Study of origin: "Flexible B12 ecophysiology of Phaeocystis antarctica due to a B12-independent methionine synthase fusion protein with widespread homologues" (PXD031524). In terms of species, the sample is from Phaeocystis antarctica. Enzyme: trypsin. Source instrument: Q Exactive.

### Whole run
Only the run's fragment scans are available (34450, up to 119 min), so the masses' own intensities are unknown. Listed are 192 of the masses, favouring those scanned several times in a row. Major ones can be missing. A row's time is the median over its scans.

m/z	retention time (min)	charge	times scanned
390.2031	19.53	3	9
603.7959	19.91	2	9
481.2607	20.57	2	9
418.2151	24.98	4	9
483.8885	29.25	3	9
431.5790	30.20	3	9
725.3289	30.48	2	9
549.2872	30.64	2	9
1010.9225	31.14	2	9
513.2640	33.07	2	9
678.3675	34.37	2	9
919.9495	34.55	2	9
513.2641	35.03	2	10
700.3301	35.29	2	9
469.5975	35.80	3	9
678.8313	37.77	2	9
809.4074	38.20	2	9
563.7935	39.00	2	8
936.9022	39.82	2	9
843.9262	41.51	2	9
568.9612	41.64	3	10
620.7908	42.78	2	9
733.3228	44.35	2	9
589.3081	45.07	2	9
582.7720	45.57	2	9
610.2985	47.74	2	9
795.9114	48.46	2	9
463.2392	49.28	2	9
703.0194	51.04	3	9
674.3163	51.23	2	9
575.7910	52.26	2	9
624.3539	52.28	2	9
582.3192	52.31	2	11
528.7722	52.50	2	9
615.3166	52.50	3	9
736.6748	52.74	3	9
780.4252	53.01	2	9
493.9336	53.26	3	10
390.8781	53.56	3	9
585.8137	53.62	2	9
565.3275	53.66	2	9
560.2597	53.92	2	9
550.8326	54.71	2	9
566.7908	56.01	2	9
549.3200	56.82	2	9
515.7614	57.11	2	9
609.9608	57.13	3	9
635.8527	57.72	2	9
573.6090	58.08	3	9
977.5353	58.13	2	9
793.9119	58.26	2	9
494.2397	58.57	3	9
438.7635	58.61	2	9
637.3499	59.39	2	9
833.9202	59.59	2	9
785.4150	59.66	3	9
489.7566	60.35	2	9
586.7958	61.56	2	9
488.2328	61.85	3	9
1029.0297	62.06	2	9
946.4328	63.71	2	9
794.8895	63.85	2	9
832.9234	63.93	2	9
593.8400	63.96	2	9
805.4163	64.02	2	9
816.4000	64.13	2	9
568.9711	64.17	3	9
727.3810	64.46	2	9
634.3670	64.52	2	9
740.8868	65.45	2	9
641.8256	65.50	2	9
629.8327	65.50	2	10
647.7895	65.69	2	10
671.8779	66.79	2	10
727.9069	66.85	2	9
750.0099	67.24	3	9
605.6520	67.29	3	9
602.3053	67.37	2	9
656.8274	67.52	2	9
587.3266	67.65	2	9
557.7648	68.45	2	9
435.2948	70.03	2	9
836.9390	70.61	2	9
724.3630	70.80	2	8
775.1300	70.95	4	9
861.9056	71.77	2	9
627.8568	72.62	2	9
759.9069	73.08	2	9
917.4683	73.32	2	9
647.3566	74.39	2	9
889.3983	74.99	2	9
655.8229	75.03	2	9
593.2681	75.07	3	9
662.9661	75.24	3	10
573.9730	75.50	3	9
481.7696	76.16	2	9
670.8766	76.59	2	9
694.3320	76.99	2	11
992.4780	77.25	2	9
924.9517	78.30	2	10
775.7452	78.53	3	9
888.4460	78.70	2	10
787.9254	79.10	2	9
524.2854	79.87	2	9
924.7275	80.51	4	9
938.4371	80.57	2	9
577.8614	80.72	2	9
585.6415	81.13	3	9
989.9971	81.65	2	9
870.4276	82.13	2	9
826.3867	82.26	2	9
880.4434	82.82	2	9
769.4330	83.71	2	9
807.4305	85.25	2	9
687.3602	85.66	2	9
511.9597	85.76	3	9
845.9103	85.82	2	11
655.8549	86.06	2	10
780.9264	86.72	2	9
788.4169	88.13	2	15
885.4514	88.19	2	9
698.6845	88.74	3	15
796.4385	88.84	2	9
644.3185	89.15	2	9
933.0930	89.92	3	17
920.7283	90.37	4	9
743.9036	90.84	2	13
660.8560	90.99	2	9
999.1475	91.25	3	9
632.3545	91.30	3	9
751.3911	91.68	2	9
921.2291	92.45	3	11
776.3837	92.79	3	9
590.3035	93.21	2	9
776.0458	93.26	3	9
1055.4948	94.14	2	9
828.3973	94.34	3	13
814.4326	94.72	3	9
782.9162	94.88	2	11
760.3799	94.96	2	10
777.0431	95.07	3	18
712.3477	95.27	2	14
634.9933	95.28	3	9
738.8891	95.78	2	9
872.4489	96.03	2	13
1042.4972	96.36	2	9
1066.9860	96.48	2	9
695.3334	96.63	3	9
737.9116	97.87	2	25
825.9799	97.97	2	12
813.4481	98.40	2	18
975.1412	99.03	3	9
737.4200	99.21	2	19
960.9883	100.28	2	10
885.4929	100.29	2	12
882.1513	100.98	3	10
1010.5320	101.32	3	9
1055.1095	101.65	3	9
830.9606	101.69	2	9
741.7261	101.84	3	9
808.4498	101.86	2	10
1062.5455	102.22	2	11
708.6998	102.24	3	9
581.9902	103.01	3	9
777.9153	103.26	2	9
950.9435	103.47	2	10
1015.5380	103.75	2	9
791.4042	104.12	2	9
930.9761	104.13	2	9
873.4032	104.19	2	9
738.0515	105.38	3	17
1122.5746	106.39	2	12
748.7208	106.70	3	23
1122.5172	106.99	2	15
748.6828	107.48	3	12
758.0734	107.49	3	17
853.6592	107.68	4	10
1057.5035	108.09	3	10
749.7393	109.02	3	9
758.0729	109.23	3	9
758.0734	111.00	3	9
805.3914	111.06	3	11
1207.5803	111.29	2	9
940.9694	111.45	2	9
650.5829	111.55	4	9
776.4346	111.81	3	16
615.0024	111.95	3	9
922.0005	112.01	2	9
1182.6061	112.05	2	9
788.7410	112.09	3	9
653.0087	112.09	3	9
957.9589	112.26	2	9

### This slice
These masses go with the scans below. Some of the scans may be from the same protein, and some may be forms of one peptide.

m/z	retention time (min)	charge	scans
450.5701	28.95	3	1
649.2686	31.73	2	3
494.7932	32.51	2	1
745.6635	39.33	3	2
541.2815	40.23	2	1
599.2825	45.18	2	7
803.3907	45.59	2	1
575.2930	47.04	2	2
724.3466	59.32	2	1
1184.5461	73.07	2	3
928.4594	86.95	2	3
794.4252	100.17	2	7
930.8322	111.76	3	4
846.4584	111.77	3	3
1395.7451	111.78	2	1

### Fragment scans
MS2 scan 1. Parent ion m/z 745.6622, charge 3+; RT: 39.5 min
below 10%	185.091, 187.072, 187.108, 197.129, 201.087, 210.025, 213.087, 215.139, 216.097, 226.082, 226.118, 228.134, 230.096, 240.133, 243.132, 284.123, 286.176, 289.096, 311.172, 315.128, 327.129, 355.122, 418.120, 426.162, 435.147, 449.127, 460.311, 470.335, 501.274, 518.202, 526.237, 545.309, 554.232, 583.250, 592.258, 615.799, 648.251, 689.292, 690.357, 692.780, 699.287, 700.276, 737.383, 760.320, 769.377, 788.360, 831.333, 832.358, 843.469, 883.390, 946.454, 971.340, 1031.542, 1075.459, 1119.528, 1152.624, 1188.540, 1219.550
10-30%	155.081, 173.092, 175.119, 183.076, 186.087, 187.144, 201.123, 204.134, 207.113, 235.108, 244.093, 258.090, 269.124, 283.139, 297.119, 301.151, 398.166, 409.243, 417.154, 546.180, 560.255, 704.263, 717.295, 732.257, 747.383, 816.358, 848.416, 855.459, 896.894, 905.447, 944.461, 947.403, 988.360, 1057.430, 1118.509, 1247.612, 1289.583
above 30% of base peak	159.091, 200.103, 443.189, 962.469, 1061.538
Putative IDs: {"AGANEPC(cam)C(cam)QWVGGTGSGHYVK": 0.99}
Protein: 6-phosphogluconate dehydrogenase, decarboxylating (PANT1444_LOCUS8760, A0A7S0EHA0)
Interpreted peaks: 159.091: imm. W, 200.103: b3, 216.097: int(GGT), 297.119: b4-NH3, 315.128: int(ANE), 409.243: y3, 418.120: int(PC(cam)C(cam)), 426.162: b5-NH3, 443.189: b5, 449.127: int(C(cam)C(cam)Q), 546.180: int(PC(cam)C(cam)Q), 615.799: y12-NH3++, 690.357: y6, 700.276: b7, 732.257: int(PC(cam)C(cam)QW), 747.383: y7, 831.333: int(PC(cam)C(cam)QWV), 896.894: y16++, 905.447: y9, 944.461: y10-H2O, 962.469: y10, 971.340: b9-NH3, 988.360: b9, 1061.538: y11, 1247.612: y12

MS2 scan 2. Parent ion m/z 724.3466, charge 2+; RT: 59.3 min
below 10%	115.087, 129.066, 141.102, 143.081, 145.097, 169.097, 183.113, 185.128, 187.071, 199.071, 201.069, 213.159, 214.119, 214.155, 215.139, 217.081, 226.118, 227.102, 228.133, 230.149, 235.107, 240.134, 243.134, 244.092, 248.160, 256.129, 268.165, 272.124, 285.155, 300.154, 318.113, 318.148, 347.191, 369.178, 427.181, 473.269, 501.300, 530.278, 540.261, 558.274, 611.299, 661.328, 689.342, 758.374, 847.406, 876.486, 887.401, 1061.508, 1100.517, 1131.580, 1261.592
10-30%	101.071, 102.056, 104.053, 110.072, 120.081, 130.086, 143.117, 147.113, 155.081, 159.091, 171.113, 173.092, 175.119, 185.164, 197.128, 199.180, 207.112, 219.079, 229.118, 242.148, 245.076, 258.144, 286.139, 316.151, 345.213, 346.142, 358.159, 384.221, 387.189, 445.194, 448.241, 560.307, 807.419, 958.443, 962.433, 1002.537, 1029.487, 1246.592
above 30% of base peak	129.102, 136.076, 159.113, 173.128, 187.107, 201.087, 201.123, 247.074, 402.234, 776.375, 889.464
Putative IDs: {"SVAEVDWC(cam)VPGTK": 0.99}
Protein: Photolyase/cryptochrome alpha/beta domain-containing protein (PANT1444_LOCUS4373, A0A7S0HAM0)
Interpreted peaks: 102.056: imm. E, 129.102: y1-H2O, 130.086: y1-NH3, 147.113: y1, 159.091: imm. W, 159.113: a2, 169.097: b2-H2O, 187.107: b2, 230.149: a3, 240.134: b3-H2O, 248.160: y2, 256.129: int(PGT), 258.144: b3, 300.154: int(VAE), 369.178: b4-H2O, 384.221: y4-H2O, 387.189: b4, 402.234: y4, 501.300: y5, 661.328: y6, 847.406: y7, 962.433: y8, 1061.508: y9, 1261.592: y11

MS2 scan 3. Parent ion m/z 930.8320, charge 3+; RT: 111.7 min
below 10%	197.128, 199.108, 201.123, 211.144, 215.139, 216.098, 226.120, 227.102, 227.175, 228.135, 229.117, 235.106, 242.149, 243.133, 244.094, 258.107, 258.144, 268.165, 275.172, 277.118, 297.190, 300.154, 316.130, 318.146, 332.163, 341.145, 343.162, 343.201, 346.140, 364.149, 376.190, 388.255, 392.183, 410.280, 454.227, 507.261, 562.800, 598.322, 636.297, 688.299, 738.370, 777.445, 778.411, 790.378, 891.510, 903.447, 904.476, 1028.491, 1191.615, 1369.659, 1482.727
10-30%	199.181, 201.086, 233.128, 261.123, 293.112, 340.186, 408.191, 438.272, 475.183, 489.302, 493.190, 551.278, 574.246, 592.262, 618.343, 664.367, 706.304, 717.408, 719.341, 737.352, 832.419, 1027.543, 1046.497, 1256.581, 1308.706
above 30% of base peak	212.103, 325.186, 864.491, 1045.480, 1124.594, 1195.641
Putative IDs: {"EAYEVNPELPNLLLAPYFVETIQK": 0.90}
Protein: 6-phosphogluconate dehydrogenase, decarboxylating (PANT1444_LOCUS8760, A0A7S0EHA0)
Interpreted peaks: 197.128: int(TI-H2O), 199.108: int(PE-CO), 199.181: int(LL-CO), 201.086: b2, 201.123: int(EV-CO), 211.144: int(LP), 212.103: int(NP), 215.139: int(TI), 227.102: int(PE), 227.175: int(LL), 228.135: int(NL), 229.117: int(EV), 233.128: int(PY-CO), 235.106: int(AY), 242.149: int(IQ), 243.133: int(EL), 258.144: y2-NH3, 261.123: int(PY), 275.172: y2, 293.112: int(YE), 325.186: int(LPN), 340.186: int(PEL), 341.145: int(NPE), 343.162: int(EVN), 346.140: b3-H2O, 364.149: b3, 388.255: y3, 392.183: int(YEV), 408.191: int(PYF), 438.272: int(LPNL), 454.227: int(NPEL), 475.183: b4-H2O, 489.302: y4, 493.190: b4, 507.261: int(PYFV), 551.278: int(PELPN), 562.800: y9++, 574.246: b5-H2O, 592.262: b5, 598.322: y10++, 618.343: y5, 636.297: int(PYFVE), 664.367: int(PELPNL), 688.299: b6-H2O, 706.304: b6, 717.408: y6, 737.352: int(PYFVET), 864.491: y7, 1027.543: y8, 1045.480: b9, 1124.594: y9, 1195.641: y10, 1256.581: b11, 1308.706: y11, 1369.659: b12, 1482.727: b13

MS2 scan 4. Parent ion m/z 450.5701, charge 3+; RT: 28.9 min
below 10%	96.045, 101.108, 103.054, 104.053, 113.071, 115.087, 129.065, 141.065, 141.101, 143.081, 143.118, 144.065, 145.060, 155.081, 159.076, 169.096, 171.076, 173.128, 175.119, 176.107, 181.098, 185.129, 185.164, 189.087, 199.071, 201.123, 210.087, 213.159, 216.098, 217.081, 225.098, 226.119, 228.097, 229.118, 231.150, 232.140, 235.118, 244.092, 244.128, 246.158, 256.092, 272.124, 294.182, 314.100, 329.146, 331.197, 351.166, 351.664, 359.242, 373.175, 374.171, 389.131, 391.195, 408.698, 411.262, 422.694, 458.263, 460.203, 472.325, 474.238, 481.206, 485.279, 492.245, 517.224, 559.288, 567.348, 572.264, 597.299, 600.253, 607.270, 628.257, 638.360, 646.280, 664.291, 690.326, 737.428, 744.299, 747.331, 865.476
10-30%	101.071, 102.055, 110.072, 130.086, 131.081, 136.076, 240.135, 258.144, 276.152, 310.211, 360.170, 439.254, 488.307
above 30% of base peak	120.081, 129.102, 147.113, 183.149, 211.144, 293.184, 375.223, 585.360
Putative IDs: {"FKDTDGTPLVEK": 0.99}
Protein: 6-phosphogluconate dehydrogenase, decarboxylating (PANT1444_LOCUS8760, A0A7S0EHA0)
Interpreted peaks: 101.108: imm. K, 102.055: imm. E, 120.081: imm. F, 129.102: y1-H2O, 130.086: y1-NH3, 131.081: int(GT-CO), 141.065: int(GT-H2O), 147.113: y1, 159.076: int(GT), 183.149: int(PL-CO), 185.164: int(LV-CO), 189.087: int(DT-CO), 199.071: int(DT-H2O), 201.123: int(VE-CO), 211.144: int(PL), 213.159: int(LV), 217.081: int(DT), 229.118: int(VE), 244.128: int(KD), 258.144: y2-H2O, 276.152: y2, 293.184: y5++, 310.211: int(PLV), 374.171: b3-NH3, 375.223: y3, 389.131: int(DTDG), 391.195: b3, 411.262: int(TPLV), 422.694: b8-H2O++, 439.254: int(PLVE), 460.203: int(KDTD), 474.238: b4-H2O, 488.307: y4, 492.245: b4, 567.348: y5-H2O, 585.360: y5, 607.270: b5, 646.280: b6-H2O, 664.291: b6, 747.331: b7-H2O

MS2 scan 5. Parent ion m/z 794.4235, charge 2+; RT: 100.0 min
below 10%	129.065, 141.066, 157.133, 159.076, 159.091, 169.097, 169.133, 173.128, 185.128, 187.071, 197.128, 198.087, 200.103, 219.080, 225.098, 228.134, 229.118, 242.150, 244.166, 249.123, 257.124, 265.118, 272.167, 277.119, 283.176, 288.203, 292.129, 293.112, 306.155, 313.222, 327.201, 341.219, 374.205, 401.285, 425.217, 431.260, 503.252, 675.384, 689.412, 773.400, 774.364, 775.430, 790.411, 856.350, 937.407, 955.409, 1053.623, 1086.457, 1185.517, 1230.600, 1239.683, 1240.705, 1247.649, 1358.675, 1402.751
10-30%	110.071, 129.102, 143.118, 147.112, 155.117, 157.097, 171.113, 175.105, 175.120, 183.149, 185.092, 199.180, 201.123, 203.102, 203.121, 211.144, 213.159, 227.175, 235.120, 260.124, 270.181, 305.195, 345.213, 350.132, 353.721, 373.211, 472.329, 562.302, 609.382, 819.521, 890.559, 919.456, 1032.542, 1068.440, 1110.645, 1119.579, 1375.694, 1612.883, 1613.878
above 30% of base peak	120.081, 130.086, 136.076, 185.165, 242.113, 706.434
Putative IDs: {"VIGAQSIEDLMGNLK": 0.99}
Protein: 6-phosphogluconate dehydrogenase, decarboxylating (PANT1444_LOCUS8760, A0A7S0EHA0)
Interpreted peaks: 129.102: y1-H2O, 130.086: y1-NH3, 147.112: y1, 185.165: a2, 213.159: b2, 270.181: b3, 313.222: a4, 341.219: b4, 431.260: y4, 562.302: y5, 675.384: y6, 790.411: y7, 919.456: y8, 1032.542: y9, 1119.579: y10, 1230.600: y11-NH3, 1358.675: y13-NH3, 1375.694: y13
Looks chimeric with: TTGIVMDSGDGVSHTVPIYEGYALPHAILR/4 at m/z 793.15, with 175.120: y1, 203.102: b2, 260.124: b3, 288.203: y2, 373.211: b4, 401.285: y3, 609.382: y5, 706.434: y6, 819.521: y7, 890.559: y8, 1053.623: y9, 1110.645: y10, 1239.683: y11, 1402.751: y12, 1612.883: y14

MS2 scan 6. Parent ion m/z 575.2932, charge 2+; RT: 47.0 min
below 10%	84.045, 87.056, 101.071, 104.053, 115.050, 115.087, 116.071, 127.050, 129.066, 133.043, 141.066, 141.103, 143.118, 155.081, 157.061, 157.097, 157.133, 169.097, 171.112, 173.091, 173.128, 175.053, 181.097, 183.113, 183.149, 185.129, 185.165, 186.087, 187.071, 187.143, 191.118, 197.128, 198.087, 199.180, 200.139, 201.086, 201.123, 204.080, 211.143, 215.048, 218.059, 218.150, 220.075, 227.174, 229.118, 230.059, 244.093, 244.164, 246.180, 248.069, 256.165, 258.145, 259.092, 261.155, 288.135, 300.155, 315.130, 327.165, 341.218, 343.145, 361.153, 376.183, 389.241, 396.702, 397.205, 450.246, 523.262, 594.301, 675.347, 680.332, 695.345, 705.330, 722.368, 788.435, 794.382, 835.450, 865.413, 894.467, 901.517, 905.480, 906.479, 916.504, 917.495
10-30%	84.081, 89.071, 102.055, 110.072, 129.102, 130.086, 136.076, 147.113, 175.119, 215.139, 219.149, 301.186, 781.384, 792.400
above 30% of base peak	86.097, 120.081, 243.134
Putative IDs: {"C(cam)SIIC(cam)TIGPK picked at isotope +1": 0.70, "something unlisted": 0.30}
Protein: Pyruvate kinase (PANT1444_LOCUS1239, A0A7S0E0H8), if the peptide is right
Interpreted peaks: 84.081: imm. K-NH3, 86.097: imm. L/I, 129.102: y1-H2O, 130.086: y1-NH3, 133.043: a1, 147.113: y1, 220.075: a2, 230.059: b2-H2O, 244.164: y2, 248.069: b2, 301.186: y3, 343.145: b3-H2O, 361.153: b3, 675.347: y6, 788.435: y7, 901.517: y8

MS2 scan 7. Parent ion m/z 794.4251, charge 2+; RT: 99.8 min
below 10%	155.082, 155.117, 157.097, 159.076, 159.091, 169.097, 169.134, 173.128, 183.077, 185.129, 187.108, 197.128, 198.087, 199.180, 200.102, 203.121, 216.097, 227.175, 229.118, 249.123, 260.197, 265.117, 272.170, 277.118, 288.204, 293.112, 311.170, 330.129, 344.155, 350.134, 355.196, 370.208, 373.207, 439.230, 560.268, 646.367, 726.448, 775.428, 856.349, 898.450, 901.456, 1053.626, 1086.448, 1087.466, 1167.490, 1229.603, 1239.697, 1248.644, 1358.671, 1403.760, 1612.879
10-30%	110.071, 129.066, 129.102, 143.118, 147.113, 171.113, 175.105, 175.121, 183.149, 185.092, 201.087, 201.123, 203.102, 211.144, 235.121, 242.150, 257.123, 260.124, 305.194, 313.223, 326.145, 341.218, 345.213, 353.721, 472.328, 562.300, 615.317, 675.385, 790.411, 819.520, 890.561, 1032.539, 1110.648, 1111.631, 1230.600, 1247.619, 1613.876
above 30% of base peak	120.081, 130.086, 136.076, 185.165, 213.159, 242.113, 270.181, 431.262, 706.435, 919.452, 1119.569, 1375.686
Same precursor as scan 5 and at about the same time. Recurring here: scan 5's y4, y5, y6, y7, y8, y9, y10 and y13.
Putative IDs: {"VIGAQSIEDLMGNLK": 0.99}
Protein: 6-phosphogluconate dehydrogenase, decarboxylating (PANT1444_LOCUS8760, A0A7S0EHA0)
Interpreted peaks: 129.102: y1-H2O, 130.086: y1-NH3, 147.113: y1, 185.165: a2, 213.159: b2, 242.150: int(IGA), 257.123: int(GAQ), 260.197: y2, 270.181: b3, 313.223: a4, 341.218: b4, 344.155: int(GAQS), 370.208: int(IGAQ), 431.262: y4, 562.300: y5, 615.317: y11-H2O++, 675.385: y6, 790.411: y7, 919.452: y8, 1032.539: y9, 1119.569: y10, 1230.600: y11-NH3, 1247.619: y11, 1358.671: y13-NH3, 1375.686: y13
Looks chimeric with: TTGIVMDSGDGVSHTVPIYEGYALPHAILR/4 at m/z 793.15, with 175.121: y1, 203.102: b2, 260.124: b3, 288.204: y2, 373.207: b4, 706.435: y6, 819.520: y7, 890.561: y8, 1612.879: y14

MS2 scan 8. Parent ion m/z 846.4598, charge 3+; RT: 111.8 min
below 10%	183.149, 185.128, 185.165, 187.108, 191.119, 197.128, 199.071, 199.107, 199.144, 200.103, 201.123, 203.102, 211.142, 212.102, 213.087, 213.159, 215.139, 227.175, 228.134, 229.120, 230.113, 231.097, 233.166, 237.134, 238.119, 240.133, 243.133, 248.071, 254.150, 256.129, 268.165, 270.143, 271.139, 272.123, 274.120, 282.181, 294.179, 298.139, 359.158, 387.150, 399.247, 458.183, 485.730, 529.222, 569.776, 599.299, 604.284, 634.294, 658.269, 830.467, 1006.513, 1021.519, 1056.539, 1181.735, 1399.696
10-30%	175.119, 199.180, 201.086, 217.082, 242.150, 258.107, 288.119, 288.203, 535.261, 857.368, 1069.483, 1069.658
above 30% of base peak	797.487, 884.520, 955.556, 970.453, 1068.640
Putative IDs: {"AEGEAEAAQLVSEALIASPALVELR": 0.90}
Protein: Prohibitin (PANT1444_LOCUS11123, A0A7S0HM41)
Interpreted peaks: 175.119: y1, 185.128: int(AL), 185.165: int(LV-CO), 187.108: int(VS), 199.071: int(SE-H2O), 199.180: int(LI-CO), 200.103: int(AQ), 201.086: b2, 201.123: int(VE-CO), 213.159: int(LV), 215.139: int(EL-CO), 217.082: int(SE), 227.175: int(LI), 229.120: int(VE), 230.113: a3, 238.119: int(ASP-H2O), 242.150: int(QL), 243.133: int(EL), 256.129: int(ASP), 258.107: b3, 271.139: int(AAQ), 272.123: int(AEA), 282.181: int(PAL), 288.119: int(SEA), 288.203: y2, 359.158: a4, 387.150: b4, 399.247: y7++, 458.183: b5, 658.269: b7, 797.487: y7, 857.368: b9, 884.520: y8, 955.556: y9, 970.453: b10, 1068.640: y10, 1181.735: y11

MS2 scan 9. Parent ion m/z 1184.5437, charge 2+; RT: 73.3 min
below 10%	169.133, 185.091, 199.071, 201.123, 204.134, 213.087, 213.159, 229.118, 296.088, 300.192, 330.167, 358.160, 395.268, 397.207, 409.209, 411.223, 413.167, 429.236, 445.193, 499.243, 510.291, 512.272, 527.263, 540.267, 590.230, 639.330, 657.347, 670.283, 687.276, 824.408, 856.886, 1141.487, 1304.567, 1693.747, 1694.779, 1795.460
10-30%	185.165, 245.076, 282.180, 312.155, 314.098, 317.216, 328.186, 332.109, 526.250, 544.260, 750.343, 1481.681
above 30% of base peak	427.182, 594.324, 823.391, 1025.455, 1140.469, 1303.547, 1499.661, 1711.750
Putative IDs: {"VLDESLPDPVYDSDGGDGGYLGK": 0.99}
Protein: Uncharacterized protein (PANT1444_LOCUS20483, A0A7S0I4K4)
Interpreted peaks: 185.091: int(PD-CO), 185.165: a2, 201.123: int(SL), 204.134: y2, 213.087: int(PD), 213.159: b2, 229.118: int(LD), 245.076: int(DE), 300.192: a3, 312.155: int(DPV), 314.098: int(DES-H2O), 317.216: y3, 328.186: b3, 330.167: int(ESL), 332.109: int(DES), 358.160: int(LDE), 409.209: int(PDPV), 445.193: int(LDES), 526.250: b5-H2O, 544.260: b5, 594.324: y6, 639.330: b6-H2O, 657.347: b6, 750.343: y15++, 823.391: y9, 1025.455: y11, 1140.469: y12, 1303.547: y13, 1499.661: y15, 1693.747: y17-H2O, 1711.750: y17

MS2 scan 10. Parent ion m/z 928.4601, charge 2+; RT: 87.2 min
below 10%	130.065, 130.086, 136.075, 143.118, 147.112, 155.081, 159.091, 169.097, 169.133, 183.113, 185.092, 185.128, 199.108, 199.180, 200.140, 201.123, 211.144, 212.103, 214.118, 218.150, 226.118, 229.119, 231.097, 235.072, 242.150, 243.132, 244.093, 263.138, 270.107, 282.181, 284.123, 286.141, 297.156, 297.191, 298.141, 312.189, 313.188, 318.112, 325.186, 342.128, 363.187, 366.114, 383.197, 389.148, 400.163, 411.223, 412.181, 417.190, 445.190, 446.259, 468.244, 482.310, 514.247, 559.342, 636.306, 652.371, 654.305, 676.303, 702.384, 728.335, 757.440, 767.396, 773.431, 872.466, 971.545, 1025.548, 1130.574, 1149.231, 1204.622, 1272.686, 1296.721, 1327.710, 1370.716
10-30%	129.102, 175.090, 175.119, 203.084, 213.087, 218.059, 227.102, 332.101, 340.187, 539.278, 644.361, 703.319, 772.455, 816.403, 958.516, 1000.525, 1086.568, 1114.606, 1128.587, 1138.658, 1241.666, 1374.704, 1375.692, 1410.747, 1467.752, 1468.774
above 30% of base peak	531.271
Putative IDs: {"GC(cam)NLPNIDVDLPALSEK picked at isotope +1": 0.65, "GC(cam)NLPN(deam)IDVDLPALSEK": 0.15, "GC(cam)N(deam)LPNIDVDLPALSEK": 0.10}
Protein: Pyruvate kinase (PANT1444_LOCUS1239, A0A7S0E0H8)
Interpreted peaks under the best match: 129.102: y1-H2O, 130.086: y1-NH3, 147.112: y1, 218.059: b2, 332.101: b3, 363.187: y3, 417.190: a4, 445.190: b4, 644.361: y6, 757.440: y7, 872.466: y8, 971.545: y9, 1086.568: y10, 1410.747: y13

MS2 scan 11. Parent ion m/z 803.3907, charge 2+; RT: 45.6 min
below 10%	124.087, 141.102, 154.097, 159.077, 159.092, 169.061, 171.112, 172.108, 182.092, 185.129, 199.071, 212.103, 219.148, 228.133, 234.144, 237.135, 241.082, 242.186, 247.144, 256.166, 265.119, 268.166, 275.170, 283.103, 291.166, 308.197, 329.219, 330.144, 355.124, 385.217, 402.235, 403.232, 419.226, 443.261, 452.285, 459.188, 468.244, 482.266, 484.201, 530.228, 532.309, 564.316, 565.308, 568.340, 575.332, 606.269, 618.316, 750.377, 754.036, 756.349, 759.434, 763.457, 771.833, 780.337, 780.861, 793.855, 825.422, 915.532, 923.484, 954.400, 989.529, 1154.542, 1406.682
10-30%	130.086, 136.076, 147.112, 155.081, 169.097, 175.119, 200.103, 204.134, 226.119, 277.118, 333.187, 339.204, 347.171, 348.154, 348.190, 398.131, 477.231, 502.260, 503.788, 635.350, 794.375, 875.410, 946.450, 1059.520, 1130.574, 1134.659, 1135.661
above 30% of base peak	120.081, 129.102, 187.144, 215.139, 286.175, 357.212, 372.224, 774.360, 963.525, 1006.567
Putative IDs: {"QAFEALATPAEEGSGK": 0.99}
Protein: EF-hand domain-containing protein (PANT1444_LOCUS20515, A0A7S0I4P1)
Interpreted peaks: 120.081: imm. F, 129.102: y1-H2O, 130.086: y1-NH3, 147.112: y1, 172.108: a2, 182.092: b2-H2O, 200.103: b2, 204.134: y2, 256.166: int(ALA), 291.166: y3, 330.144: b3-NH3, 347.171: b3, 348.154: int(AFE), 348.190: y4, 459.188: b4-NH3, 477.231: y5, 484.201: int(PAEEG), 530.228: b5-NH3, 606.269: y6, 756.349: y8-H2O, 774.360: y8, 794.375: precursor-H2O++, 875.410: y9, 946.450: y10, 1059.520: y11, 1130.574: y12, 1406.682: y14
Looks chimeric with: TIAAIKPPLANAAPAGK/2 at m/z 802.48, with 215.139: b2, 275.170: y3, 286.175: b3, 357.212: b4, 372.224: y4, 443.261: y5, 1006.567: y11, 1134.659: y12

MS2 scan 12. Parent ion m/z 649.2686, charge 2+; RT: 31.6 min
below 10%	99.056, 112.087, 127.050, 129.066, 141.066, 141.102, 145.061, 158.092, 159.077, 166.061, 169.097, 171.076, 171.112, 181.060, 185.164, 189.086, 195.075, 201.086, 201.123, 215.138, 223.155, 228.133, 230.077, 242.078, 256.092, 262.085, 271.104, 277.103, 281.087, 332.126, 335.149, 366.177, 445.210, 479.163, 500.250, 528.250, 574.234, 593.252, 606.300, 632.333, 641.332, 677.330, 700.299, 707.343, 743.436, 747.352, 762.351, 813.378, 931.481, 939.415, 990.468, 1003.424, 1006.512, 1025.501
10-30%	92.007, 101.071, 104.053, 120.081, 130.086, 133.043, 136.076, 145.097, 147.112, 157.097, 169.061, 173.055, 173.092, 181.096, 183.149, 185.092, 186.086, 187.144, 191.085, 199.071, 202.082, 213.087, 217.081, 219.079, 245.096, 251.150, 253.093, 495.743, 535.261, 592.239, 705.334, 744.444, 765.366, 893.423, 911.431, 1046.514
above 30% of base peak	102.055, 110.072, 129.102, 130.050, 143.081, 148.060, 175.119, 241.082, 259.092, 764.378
Putative IDs: no confident match

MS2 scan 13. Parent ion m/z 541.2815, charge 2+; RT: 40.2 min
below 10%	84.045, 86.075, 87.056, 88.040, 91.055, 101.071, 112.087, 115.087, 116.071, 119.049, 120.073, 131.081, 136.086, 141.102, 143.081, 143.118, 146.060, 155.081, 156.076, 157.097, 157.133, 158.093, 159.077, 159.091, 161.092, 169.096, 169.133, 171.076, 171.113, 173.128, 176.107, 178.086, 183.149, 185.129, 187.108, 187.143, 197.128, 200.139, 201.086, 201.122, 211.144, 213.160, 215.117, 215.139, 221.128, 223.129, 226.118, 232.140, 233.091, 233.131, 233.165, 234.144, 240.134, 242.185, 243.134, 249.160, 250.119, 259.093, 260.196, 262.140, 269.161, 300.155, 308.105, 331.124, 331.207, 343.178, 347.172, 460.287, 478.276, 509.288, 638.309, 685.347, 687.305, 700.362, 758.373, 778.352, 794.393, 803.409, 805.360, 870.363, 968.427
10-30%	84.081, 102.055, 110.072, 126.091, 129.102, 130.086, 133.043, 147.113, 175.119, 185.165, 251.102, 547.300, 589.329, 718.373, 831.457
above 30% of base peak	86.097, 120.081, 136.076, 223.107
Putative IDs: {"SYLEESVVR": 0.99}
Protein: Photolyase/cryptochrome alpha/beta domain-containing protein (PANT1444_LOCUS4373, A0A7S0HAM0)
Interpreted peaks: 84.045: imm. E-H2O, 86.097: imm. L/I, 102.055: imm. E, 112.087: imm. R-NH3, 136.076: imm. Y, 158.093: y1-NH3, 175.119: y1, 223.107: a2, 233.091: b2-H2O, 251.102: b2, 460.287: y4, 589.329: y5, 700.362: y6-H2O, 718.373: y6, 831.457: y7

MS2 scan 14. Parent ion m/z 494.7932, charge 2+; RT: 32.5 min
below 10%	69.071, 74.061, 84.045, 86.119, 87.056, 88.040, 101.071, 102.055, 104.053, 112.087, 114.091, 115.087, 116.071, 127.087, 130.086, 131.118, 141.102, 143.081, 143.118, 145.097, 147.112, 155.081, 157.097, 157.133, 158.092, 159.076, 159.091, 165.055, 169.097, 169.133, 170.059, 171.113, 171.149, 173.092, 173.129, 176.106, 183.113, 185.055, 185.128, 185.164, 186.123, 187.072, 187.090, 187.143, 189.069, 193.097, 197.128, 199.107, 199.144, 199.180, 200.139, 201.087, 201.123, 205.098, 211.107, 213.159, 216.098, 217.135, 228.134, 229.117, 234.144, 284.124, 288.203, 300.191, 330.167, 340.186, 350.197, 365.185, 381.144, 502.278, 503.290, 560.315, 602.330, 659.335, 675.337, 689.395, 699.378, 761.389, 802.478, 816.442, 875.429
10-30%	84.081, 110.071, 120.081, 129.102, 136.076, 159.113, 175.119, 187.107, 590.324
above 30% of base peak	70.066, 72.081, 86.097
Putative IDs: {"SVIVSSQLR": 0.99}
Protein: Phosphoglycerate mutase (2,3-diphosphoglycerate-dependent) (PANT1444_LOCUS18698, A0A7S0HZQ7)
Interpreted peaks: 72.081: imm. V, 84.045: imm. Q-NH3, 86.097: imm. L/I, 101.071: imm. Q, 112.087: imm. R-NH3, 158.092: y1-NH3, 159.113: a2, 169.097: b2-H2O, 175.119: y1, 185.164: int(VI-CO), 187.107: b2, 213.159: int(VI), 216.098: int(SQ), 288.203: y2, 300.191: b3, 503.290: y4, 590.324: y5, 689.395: y6, 802.478: y7

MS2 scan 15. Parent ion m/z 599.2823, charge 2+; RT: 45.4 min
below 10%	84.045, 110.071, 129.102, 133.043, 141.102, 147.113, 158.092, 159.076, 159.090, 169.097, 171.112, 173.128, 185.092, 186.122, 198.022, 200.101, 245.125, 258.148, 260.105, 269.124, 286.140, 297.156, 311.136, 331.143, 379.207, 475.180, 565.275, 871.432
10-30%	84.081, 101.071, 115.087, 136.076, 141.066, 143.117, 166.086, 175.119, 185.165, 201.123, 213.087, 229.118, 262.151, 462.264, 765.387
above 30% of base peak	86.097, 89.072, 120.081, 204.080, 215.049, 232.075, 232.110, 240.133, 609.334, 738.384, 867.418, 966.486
Putative IDs: {"AC(cam)VEEFSISR": 0.99}
Protein: Glucosamine/galactosamine-6-phosphate isomerase domain-containing protein (PANT1444_LOCUS14447, A0A6T7SY00)
Interpreted peaks: 84.045: imm. E-H2O, 86.097: imm. L/I, 120.081: imm. F, 133.043: imm. C(cam), 158.092: y1-NH3, 173.128: int(SI-CO), 175.119: y1, 201.123: int(SI), 204.080: a2, 229.118: int(VE), 232.075: b2, 232.110: int(C(cam)V-CO), 245.125: y2-NH3, 260.105: int(C(cam)V), 262.151: y2, 331.143: b3, 462.264: y4, 609.334: y5, 738.384: y6, 867.418: y7, 966.486: y8

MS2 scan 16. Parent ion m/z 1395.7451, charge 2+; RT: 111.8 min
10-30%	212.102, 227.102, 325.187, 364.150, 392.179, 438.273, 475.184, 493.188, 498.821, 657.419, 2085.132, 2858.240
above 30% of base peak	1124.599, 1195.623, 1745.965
The same neutral mass as scan 3, at another charge and at about the same time. The peaks in common include that scan's b3, b4, y9 and y10.
Putative IDs: {"EAYEVNPELPNLLLAPYFVETIQK": 0.90}
Protein: 6-phosphogluconate dehydrogenase, decarboxylating (PANT1444_LOCUS8760, A0A7S0EHA0)
Interpreted peaks: 212.102: int(NP), 227.102: int(PE), 364.150: b3, 392.179: int(YEV), 475.184: b4-H2O, 493.188: b4, 1124.599: y9, 1195.623: y10, 1745.965: y15, 2085.132: y18

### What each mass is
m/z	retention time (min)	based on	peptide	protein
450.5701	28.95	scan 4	FKDTDGTPLVEK	6-phosphogluconate dehydrogenase, decarboxylating (A0A7S0EHA0)
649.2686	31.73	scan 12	no label	-
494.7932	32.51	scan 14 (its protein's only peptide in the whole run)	SVIVSSQLR	Phosphoglycerate mutase (2,3-diphosphoglycerate-dependent) (A0A7S0HZQ7) (rests on one peptide)
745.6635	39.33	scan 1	AGANEPC(cam)C(cam)QWVGGTGSGHYVK	6-phosphogluconate dehydrogenase, decarboxylating (A0A7S0EHA0)
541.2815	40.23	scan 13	SYLEESVVR	Photolyase/cryptochrome alpha/beta domain-containing protein (A0A7S0HAM0)
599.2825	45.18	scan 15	AC(cam)VEEFSISR	Glucosamine/galactosamine-6-phosphate isomerase domain-containing protein (A0A6T7SY00)
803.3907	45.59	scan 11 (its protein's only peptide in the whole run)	QAFEALATPAEEGSGK	EF-hand domain-containing protein (A0A7S0I4P1) (rests on one peptide)
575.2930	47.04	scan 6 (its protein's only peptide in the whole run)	C(cam)SIIC(cam)TIGPK picked at isotope +1 (uncertain)	Pyruvate kinase (A0A7S0E0H8), if the peptide is right (rests on one peptide)
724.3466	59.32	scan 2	SVAEVDWC(cam)VPGTK	Photolyase/cryptochrome alpha/beta domain-containing protein (A0A7S0HAM0)
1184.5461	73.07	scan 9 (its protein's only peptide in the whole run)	VLDESLPDPVYDSDGGDGGYLGK	Uncharacterized protein (A0A7S0I4K4) (rests on one peptide)
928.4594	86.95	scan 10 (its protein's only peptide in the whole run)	GC(cam)NLPNIDVDLPALSEK picked at isotope +1 (uncertain)	Pyruvate kinase (A0A7S0E0H8) (rests on one peptide)
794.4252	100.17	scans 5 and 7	VIGAQSIEDLMGNLK	6-phosphogluconate dehydrogenase, decarboxylating (A0A7S0EHA0)
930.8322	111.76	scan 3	EAYEVNPELPNLLLAPYFVETIQK	6-phosphogluconate dehydrogenase, decarboxylating (A0A7S0EHA0)
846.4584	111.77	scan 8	AEGEAEAAQLVSEALIASPALVELR	Prohibitin (A0A7S0HM41)
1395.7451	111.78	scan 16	EAYEVNPELPNLLLAPYFVETIQK	6-phosphogluconate dehydrogenase, decarboxylating (A0A7S0EHA0)

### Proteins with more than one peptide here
- Scans 1, 3, 4, 5, 7 and 16: 4 peptides of 6-phosphogluconate dehydrogenase, decarboxylating (PANT1444_LOCUS8760, A0A7S0EHA0). These scans cover residues 72-86, 184-204, 262-273 and 401-424 of its 506 residues.
- Scans 2 and 13: 2 peptides of Photolyase/cryptochrome alpha/beta domain-containing protein (PANT1444_LOCUS4373, A0A7S0HAM0). These scans cover residues 270-282 and 345-353 of its 366 residues.